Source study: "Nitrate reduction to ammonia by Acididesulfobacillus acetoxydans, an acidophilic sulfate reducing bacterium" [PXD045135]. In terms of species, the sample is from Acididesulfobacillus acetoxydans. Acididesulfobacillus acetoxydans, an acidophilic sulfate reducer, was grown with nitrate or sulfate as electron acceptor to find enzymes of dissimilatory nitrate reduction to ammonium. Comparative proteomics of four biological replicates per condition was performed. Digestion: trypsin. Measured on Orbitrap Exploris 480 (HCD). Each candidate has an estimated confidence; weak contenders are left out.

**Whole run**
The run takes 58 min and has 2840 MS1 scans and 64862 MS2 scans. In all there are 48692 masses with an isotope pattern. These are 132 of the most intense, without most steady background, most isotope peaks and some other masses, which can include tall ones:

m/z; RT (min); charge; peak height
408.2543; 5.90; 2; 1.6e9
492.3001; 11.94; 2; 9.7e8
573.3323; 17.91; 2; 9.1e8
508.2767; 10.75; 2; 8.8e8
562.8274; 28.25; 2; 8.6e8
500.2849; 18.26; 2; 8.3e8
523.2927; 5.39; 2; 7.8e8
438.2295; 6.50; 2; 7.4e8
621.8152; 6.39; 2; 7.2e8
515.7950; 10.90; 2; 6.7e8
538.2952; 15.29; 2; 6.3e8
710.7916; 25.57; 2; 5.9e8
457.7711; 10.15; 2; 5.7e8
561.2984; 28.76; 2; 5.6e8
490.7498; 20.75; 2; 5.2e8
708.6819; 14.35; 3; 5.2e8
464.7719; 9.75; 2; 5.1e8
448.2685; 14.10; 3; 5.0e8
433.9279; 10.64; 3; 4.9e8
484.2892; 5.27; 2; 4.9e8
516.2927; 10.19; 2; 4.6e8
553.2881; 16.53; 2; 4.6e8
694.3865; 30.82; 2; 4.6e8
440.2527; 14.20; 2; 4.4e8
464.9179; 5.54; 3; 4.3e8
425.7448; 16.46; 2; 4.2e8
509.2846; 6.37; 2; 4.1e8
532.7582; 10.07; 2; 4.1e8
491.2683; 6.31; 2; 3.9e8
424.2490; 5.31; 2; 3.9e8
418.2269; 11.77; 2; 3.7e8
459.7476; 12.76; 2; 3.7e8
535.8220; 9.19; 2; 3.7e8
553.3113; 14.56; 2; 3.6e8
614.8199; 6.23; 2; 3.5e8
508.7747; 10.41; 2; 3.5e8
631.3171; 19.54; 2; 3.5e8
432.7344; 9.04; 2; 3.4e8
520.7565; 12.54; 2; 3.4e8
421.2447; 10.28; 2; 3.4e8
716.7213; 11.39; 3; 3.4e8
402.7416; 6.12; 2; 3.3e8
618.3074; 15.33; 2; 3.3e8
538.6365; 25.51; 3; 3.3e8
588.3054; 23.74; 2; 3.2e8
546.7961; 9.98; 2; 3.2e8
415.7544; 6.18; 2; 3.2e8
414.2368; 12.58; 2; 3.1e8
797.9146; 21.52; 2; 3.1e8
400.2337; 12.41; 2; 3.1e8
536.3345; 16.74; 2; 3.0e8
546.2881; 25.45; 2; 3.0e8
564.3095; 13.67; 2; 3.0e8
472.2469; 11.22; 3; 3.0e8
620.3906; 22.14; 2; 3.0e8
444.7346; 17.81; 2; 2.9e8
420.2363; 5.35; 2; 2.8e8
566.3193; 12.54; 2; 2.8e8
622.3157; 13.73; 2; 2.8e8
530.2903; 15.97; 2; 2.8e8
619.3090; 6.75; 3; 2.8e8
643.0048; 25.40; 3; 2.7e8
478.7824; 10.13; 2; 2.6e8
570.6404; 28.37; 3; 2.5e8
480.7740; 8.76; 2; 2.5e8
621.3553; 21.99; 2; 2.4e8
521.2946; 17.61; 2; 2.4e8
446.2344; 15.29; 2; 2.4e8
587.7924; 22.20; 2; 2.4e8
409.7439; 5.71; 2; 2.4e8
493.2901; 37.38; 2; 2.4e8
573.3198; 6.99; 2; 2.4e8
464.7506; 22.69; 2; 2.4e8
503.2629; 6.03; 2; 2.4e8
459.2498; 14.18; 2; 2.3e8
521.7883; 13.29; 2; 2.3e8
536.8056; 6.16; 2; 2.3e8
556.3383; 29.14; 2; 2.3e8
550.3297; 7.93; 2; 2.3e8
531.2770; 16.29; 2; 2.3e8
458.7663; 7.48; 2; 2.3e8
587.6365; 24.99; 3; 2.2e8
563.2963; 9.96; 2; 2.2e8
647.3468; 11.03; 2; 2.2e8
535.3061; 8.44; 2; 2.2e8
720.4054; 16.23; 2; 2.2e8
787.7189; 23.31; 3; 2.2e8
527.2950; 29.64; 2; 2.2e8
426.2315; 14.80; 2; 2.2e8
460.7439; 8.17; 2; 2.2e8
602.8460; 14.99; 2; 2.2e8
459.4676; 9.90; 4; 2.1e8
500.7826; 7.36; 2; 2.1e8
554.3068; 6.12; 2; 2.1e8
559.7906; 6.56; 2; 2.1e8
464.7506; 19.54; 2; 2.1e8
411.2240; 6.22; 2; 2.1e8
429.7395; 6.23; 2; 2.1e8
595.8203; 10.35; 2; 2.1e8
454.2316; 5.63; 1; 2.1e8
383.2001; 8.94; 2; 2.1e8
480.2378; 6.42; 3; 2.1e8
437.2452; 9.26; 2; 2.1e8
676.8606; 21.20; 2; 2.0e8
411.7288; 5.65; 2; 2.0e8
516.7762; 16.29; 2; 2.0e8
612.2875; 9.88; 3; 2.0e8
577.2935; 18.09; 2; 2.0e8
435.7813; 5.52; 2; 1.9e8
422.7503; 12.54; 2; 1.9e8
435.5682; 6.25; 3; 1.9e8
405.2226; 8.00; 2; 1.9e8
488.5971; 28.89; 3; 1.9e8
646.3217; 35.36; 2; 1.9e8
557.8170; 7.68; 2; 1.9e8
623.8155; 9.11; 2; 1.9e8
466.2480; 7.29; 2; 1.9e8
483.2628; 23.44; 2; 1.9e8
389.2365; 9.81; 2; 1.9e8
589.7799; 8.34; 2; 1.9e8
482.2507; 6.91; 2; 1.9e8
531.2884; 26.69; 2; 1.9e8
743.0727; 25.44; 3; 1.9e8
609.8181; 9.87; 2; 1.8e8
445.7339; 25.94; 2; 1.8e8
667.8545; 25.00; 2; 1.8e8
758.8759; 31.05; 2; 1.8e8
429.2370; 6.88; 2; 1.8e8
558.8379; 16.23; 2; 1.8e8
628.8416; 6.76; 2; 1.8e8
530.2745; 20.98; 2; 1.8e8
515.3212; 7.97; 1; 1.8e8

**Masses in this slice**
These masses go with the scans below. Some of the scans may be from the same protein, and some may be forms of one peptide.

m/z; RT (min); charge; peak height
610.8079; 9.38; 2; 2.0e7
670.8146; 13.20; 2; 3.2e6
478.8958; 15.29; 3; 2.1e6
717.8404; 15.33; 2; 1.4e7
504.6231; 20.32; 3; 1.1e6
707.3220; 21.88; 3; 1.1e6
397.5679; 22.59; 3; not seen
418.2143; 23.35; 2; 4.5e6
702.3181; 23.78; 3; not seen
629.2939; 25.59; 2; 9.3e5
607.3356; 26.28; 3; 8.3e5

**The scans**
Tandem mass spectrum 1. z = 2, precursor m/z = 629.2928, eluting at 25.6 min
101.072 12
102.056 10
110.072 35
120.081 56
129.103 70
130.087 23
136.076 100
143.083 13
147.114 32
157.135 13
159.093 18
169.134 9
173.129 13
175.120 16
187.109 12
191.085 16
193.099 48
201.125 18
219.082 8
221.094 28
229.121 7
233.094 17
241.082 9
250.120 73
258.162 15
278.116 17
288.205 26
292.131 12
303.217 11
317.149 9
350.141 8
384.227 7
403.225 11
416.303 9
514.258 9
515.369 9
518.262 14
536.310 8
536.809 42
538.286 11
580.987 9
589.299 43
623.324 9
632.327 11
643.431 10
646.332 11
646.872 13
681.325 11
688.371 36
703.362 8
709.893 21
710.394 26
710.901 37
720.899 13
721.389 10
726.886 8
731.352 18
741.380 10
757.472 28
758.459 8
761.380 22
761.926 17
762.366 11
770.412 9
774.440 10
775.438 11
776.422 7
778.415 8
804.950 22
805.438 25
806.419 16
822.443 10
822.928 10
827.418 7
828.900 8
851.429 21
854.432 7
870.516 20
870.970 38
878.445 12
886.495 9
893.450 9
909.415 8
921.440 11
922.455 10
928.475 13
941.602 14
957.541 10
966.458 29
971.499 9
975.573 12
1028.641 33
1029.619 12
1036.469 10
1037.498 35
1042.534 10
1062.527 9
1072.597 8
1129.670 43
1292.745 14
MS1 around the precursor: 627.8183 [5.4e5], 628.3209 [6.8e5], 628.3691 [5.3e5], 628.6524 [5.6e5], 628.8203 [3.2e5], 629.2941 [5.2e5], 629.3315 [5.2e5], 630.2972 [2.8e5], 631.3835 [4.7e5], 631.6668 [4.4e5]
Leading candidate: GYADYVADDLR
Match confidence: confident, 99%
Identified fragments:
136.076,Y immonium
175.120,y1
193.099,a2
221.094,b2
288.205,y2
292.131,b3
518.262,y4
589.299,y5
688.371,y6
851.429,y7
966.458,y8
1037.498,y9

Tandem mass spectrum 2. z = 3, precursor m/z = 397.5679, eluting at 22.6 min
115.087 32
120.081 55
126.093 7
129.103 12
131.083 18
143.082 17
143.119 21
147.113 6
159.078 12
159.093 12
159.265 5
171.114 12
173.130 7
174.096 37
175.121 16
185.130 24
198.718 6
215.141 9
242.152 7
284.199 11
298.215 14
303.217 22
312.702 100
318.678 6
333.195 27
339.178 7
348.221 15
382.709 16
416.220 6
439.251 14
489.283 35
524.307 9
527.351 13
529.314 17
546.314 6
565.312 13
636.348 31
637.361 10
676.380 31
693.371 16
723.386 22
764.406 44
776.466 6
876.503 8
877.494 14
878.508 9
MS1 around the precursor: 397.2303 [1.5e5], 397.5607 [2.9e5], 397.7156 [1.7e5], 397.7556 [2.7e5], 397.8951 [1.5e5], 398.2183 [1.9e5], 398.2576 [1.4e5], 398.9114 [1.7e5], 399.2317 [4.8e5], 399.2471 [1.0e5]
Leading candidate: AAGLLAQFDKR at M+1
Match confidence: fairly confident, 90%
Identified fragments:
115.087,a2
120.081,F immonium
143.082,b2
175.121,y1
242.152,int. AGL
284.199,int. GLL
298.215,int. LLA
303.217,y2
382.709,y6^2
439.251,y7^2
524.307,y9^2
565.312,y4
693.371,y5
764.406,y6
877.494,y7

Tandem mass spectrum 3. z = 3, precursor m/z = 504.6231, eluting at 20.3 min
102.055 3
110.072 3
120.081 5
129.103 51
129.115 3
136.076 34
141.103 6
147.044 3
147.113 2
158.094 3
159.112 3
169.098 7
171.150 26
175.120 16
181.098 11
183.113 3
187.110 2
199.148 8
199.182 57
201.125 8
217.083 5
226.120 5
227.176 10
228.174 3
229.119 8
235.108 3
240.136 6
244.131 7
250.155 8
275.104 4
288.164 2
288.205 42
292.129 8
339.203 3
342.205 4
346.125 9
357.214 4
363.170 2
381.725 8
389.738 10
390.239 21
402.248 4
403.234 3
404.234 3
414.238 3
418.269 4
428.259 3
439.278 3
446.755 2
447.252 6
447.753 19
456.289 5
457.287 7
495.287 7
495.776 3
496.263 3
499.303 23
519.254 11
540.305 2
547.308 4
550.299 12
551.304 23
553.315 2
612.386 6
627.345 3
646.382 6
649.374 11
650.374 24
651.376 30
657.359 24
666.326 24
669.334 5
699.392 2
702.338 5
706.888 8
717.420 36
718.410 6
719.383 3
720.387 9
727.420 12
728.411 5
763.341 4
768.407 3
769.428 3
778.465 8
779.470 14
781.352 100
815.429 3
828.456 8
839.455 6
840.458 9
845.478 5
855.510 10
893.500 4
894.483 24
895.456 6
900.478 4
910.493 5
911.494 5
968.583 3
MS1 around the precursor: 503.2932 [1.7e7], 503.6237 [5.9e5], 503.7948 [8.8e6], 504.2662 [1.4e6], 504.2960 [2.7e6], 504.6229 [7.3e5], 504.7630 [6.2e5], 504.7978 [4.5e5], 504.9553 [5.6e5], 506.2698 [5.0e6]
Leading candidate: VVSEEIKDIPGVAR
Match confidence: confident, 99%
Identified fragments:
102.055,E immonium
129.115,R immonium
158.094,y1-17
171.150,a2
175.120,y1
199.148,b2
250.155,y5^2
402.248,y4
428.259,y8^2
499.303,y5
612.386,y6
657.359,y12^2
706.888,y13^2
727.420,y7
768.407,b7-17
855.510,y8
900.478,b8
968.583,y9
Further peaks fit a co-eluting peptide: LDKVFDLR (2+), giving b2 229.119, y2 288.205, b3 357.214, y3 403.234, y4 550.299, y5 649.374

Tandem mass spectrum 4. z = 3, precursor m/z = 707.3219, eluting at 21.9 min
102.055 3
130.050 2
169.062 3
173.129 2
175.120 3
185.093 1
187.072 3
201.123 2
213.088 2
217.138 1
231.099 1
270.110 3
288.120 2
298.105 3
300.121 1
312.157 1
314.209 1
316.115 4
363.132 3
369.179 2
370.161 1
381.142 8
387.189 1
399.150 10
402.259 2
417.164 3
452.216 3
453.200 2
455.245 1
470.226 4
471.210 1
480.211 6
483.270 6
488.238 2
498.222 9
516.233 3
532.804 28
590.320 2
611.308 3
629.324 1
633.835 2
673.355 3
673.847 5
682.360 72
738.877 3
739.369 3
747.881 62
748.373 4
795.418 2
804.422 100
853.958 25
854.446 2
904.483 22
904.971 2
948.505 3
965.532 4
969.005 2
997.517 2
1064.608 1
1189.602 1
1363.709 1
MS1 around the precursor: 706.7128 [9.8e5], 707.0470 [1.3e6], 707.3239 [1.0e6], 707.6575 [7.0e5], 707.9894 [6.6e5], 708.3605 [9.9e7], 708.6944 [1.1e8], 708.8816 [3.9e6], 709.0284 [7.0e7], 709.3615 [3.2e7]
Leading candidate: GTAAM(+15.99)MMANGSAQQAAAHWAK
Match confidence: doubtful, 25%
Alternatives: GTAAMM(+15.99)MANGSAQQAAAHWAK - doubtful, 20%; GTAAMMM(+15.99)ANGSAQQAAAHWAK - doubtful, 15%
These differ only in where the modification sits.
Identified fragments (top candidate):
201.123,y2-17

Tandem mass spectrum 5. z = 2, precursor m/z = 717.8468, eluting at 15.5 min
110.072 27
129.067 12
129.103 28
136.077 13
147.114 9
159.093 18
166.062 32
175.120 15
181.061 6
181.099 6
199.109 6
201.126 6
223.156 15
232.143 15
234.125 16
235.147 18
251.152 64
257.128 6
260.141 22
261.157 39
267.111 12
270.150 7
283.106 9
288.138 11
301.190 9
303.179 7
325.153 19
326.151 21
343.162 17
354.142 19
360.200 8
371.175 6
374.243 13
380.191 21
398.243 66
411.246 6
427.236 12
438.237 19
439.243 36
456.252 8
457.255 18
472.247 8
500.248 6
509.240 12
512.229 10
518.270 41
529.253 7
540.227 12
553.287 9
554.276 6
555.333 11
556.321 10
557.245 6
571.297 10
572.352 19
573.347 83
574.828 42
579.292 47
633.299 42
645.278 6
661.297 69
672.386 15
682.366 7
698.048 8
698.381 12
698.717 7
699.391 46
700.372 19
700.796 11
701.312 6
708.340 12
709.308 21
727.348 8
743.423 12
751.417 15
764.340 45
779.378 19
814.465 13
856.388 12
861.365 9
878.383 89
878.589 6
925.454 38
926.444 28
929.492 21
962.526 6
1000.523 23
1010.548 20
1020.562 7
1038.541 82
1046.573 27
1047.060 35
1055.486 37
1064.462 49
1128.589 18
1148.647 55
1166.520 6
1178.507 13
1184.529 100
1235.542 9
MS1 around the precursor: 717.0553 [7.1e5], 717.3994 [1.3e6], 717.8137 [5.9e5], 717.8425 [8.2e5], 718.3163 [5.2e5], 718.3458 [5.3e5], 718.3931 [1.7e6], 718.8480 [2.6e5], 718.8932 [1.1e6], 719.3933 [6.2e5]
Leading candidate: IHEEFAEPGSYR
Match confidence: fairly confident, 90%
Identified fragments:
110.072,H immonium
136.077,Y immonium
175.120,y1
223.156,a2
251.152,b2
380.191,b3
509.240,b4
579.292,y5
661.297,y11^2
708.340,y6
727.348,b6
779.378,y7
856.388,b7
926.444,y8
1055.486,y9
1166.520,y10-18
1184.529,y10
Further peaks fit a co-eluting peptide: TWPARPSEIPPGK (2+), giving y1 147.114, b2 288.138, y3 301.190, y4 398.243, b8 925.454, b9 1038.541, y11 1148.647

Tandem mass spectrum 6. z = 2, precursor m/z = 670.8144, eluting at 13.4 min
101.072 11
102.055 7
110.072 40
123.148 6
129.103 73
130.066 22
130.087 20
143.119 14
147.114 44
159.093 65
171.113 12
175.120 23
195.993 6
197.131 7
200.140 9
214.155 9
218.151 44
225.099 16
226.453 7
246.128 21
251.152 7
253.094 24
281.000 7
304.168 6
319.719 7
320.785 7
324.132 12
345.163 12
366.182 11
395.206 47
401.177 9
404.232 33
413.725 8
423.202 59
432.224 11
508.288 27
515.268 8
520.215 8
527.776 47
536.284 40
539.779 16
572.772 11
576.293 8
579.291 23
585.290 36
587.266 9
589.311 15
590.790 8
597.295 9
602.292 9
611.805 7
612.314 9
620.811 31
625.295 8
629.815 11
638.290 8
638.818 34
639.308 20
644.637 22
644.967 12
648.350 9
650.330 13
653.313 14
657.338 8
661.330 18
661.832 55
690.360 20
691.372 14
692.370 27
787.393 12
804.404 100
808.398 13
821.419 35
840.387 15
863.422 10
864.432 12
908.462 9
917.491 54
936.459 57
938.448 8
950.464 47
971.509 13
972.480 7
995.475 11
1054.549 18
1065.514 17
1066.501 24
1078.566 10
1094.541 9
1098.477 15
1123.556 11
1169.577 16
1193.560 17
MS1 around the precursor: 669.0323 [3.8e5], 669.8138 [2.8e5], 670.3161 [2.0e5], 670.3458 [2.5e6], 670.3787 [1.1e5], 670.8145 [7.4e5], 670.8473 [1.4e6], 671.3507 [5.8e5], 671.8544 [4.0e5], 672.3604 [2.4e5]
Leading candidate: M(+15.99)DKEELFQER
Match confidence: confident, 99%
Identified fragments:
101.072,Q immonium
102.055,E immonium
175.120,y1
432.224,y3
520.215,b4
539.779,y8^2
579.291,y4
597.295,y9^2
638.818,parent-64^2
692.370,y5
804.404,y6-17
821.419,y6
950.464,y7
1078.566,y8
1193.560,y9

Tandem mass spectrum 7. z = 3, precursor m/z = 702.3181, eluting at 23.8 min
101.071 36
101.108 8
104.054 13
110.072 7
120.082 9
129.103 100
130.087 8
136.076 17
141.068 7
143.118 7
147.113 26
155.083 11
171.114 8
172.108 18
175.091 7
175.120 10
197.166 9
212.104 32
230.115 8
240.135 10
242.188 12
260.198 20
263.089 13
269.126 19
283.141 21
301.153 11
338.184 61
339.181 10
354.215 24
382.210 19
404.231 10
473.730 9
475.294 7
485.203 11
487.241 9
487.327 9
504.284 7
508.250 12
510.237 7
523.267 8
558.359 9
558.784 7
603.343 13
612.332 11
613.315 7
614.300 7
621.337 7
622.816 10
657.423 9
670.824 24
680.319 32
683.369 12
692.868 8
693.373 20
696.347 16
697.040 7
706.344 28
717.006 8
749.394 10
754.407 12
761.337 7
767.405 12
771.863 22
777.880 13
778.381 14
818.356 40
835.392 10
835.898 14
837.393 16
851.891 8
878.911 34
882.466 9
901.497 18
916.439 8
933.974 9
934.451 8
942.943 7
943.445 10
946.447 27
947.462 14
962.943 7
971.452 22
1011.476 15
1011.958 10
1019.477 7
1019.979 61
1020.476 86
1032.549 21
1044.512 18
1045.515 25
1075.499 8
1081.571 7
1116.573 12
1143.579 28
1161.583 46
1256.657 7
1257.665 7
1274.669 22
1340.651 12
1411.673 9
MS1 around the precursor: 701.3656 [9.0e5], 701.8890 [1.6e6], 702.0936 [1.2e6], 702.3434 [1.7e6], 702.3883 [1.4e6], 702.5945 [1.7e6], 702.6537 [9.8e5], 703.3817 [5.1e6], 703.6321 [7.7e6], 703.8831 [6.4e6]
Leading candidate: GTAAMMMAN(+0.98)GSAQQAAAHWAK
Match confidence: confident, 98%
Identified fragments:
101.071,Q immonium
101.108,K immonium
104.054,M immonium
110.072,H immonium
129.103,y1-18
130.087,y1-17
141.068,b2-18
147.113,y1
212.104,b3-18
230.115,b3
283.141,b4-18
301.153,b4
404.231,y3
612.332,y5
613.315,y12^2
670.824,y13^2
683.369,y6
706.344,y14^2
754.407,y7
771.863,y15^2
837.393,y16^2
882.466,y8
1081.571,y10
1340.651,y13
1411.673,y14

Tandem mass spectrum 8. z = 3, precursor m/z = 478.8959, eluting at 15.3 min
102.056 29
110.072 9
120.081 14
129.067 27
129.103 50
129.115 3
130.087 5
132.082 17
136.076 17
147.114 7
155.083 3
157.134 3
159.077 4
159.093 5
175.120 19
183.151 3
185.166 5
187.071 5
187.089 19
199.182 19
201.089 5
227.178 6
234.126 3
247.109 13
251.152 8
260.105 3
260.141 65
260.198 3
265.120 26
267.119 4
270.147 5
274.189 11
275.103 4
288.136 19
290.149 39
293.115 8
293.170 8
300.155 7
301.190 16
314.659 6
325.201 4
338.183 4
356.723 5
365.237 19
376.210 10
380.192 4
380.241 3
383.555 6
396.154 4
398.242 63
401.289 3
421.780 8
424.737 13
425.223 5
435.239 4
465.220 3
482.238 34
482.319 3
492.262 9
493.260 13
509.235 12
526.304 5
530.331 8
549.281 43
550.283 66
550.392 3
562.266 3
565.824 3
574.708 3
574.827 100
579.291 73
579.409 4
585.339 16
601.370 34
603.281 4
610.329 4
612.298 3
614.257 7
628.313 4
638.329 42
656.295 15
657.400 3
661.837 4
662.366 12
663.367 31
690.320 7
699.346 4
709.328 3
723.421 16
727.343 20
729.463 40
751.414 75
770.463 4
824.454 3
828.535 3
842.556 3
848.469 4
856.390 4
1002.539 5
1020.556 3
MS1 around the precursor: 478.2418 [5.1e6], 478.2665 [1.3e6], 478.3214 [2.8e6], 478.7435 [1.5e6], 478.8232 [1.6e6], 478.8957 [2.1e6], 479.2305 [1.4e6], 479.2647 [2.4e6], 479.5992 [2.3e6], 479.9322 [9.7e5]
Same neutral mass as scan 5, at another charge and at about the same time. The peaks in common include scan 5's b2, b3, b4, b6, b7, y1 and y5.
Leading candidate: IHEEFAEPGSYR
Match confidence: confident, 99%
Identified fragments:
102.056,E immonium
110.072,H immonium
120.081,F immonium
129.115,R immonium
136.076,Y immonium
175.120,y1
251.152,b2
290.149,y5^2
338.183,y2
380.192,b3
482.238,y4
509.235,b4
562.266,y5-17
579.291,y5
690.320,y6-18
699.346,a6
709.328,b6-18
727.343,b6
856.390,b7
Further peaks fit a co-eluting peptide: EYLGGPYR (2+), giving b2 293.115, y3 435.239, y4 492.262, y5 549.281, y6 662.366

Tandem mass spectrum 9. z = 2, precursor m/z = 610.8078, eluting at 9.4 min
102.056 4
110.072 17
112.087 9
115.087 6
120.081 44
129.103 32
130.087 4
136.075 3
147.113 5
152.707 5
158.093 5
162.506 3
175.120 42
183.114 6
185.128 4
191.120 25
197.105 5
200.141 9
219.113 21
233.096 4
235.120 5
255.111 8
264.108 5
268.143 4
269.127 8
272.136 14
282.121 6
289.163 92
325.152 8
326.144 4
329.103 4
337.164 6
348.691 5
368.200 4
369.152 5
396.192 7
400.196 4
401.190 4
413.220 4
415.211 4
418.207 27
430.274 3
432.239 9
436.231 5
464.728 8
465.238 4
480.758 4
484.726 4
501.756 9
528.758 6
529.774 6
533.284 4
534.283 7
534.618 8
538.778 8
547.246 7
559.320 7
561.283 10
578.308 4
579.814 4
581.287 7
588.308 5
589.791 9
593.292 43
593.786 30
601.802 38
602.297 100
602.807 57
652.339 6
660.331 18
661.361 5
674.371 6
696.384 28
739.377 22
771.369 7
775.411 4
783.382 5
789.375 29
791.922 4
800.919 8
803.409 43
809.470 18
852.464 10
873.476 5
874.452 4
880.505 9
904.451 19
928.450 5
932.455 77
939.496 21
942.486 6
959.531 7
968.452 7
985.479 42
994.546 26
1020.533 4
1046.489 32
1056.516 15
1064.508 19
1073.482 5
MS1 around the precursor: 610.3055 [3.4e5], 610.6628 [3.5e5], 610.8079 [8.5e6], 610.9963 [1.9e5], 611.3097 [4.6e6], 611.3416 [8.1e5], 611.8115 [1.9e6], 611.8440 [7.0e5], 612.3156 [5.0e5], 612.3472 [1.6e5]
Leading candidate: FAGRELEENR
Match confidence: confident, 99%
Identified fragments:
102.056,E immonium
112.087,R-17 immonium
120.081,F immonium
158.093,y1-17
175.120,y1
191.120,a2
219.113,b2
272.136,y2-17
289.163,y2
400.196,y3-18
415.211,b4-17
418.207,y3
432.239,b4
464.728,y7-17^2
501.756,y8^2
528.758,y9-17^2
533.284,a5
547.246,y4
561.283,b5
601.802,parent-18^2
602.297,parent-17^2
660.331,y5
674.371,b6
771.369,y6-18
775.411,a7
789.375,y6
803.409,b7
928.450,y7-17
932.455,b8
985.479,y8-17
1046.489,b9
1056.516,y9-17
Further peaks fit a co-eluting peptide: QVNAIHEGVVR (2+), giving b4 413.220, y5 559.320, y6 696.384, y7 809.470, y8 880.505, y9 994.546

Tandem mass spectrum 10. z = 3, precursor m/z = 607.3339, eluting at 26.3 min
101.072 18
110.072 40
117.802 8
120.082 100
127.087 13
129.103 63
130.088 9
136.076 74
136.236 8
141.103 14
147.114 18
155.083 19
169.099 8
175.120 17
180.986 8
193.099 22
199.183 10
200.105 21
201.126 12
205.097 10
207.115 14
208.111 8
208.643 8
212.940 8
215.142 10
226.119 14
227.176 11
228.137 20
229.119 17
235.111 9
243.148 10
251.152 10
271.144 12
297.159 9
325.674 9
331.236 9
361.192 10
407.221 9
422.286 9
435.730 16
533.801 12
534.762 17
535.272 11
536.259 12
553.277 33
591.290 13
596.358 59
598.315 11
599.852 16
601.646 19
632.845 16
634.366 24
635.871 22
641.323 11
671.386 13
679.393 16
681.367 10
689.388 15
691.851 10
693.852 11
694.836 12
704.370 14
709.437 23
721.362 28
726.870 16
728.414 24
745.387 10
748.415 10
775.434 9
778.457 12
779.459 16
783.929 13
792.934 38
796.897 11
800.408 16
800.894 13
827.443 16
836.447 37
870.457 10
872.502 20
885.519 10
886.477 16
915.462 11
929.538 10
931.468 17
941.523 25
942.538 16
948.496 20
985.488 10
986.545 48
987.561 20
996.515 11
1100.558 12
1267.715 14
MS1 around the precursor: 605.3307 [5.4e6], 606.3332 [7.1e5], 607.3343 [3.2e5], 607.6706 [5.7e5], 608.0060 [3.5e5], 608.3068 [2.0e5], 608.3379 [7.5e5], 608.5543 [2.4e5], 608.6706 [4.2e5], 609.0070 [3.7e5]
Leading candidate: GPAQAQPALNYIGAHLAK
Match confidence: confident, 99%
Identified fragments:
101.072,Q immonium
110.072,H immonium
127.087,a2
129.103,y1-18
130.088,y1-17
136.076,Y immonium
147.114,y1
155.083,b2
201.126,y2-17
208.111,b3-18
226.119,b3
271.144,int. AQA
297.159,int. PAQ
331.236,y3
535.272,b6-18
553.277,b6
596.358,y6
634.366,y12^2
709.437,y7
721.362,b8
745.387,b15^2
792.934,b16-18^2
872.502,y8
931.468,b10-17
948.496,b10
986.545,y9
1267.715,y12

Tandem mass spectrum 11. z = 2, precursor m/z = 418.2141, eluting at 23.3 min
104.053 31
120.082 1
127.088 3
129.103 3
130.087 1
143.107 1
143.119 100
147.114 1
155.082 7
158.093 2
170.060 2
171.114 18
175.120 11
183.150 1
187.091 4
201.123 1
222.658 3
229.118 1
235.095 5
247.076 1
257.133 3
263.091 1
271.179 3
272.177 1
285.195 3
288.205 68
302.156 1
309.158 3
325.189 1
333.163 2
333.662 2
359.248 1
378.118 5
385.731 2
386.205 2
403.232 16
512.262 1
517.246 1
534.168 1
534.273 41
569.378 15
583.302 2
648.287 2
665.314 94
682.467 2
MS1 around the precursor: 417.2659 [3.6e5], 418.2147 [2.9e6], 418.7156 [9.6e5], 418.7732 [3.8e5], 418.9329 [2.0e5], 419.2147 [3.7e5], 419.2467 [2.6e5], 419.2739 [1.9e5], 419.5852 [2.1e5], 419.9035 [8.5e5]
Leading candidate: GIMMDLR
Match confidence: confident, 99%
Identified fragments:
104.053,M immonium
143.119,a2
158.093,y1-17
171.114,b2
175.120,y1
201.123,int. DL-28
229.118,int. DL
235.095,int. MM-28
247.076,int. MD
263.091,int. MM
271.179,y2-17
288.205,y2
302.156,b3
333.163,y5^2
378.118,int. MMD
386.205,y3-17
403.232,y3
517.246,y4-17
534.273,y4
648.287,y5-17
665.314,y5

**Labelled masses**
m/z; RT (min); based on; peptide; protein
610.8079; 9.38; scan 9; FAGRELEENR; Uroporphyrinogen decarboxylase (A0A8S0XW31)
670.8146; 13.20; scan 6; M(+15.99)DKEELFQER; Uroporphyrinogen decarboxylase (A0A8S0XW31)
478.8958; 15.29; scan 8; IHEEFAEPGSYR; Uroporphyrinogen decarboxylase (A0A8S0XW31)
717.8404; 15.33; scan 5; IHEEFAEPGSYR; Uroporphyrinogen decarboxylase (A0A8S0XW31)
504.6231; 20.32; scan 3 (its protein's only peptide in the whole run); VVSEEIKDIPGVAR; AsnC-type helix-turn-helix domain protein (A0A8S0W9R3) (rests on one peptide)
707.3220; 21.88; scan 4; GTAAM(+15.99)MMANGSAQQAAAHWAK (only a guess); Uroporphyrinogen decarboxylase (A0A8S0XW31), if the peptide is right
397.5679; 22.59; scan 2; AAGLLAQFDKR at M+1; Bacterial group 1 Ig-like protein (A0A8S0XCA5)
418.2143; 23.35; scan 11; GIMMDLR; Uroporphyrinogen decarboxylase (A0A8S0XW31)
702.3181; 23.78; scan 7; GTAAMMMAN(+0.98)GSAQQAAAHWAK; Uroporphyrinogen decarboxylase (A0A8S0XW31)
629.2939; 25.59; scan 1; GYADYVADDLR; Bacterial group 1 Ig-like protein (A0A8S0XCA5)
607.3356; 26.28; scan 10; GPAQAQPALNYIGAHLAK; Bacterial group 1 Ig-like protein (A0A8S0XCA5)

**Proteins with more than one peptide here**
- Scans 1, 2 and 10: 3 peptides of Bacterial group 1 Ig-like protein (DEACI_2012, A0A8S0XCA5). These scans cover residues 63-84 and 343-360 of its 589 residues.
- Scans 5, 6, 7, 8, 9 and 11: 5 peptides of Uroporphyrinogen decarboxylase (DEACI_1430, A0A8S0XW31). These scans cover residues 3-12, 94-103, 137-148, 156-176 and 204-210 of its 391 residues. Scan 4 may belong here too.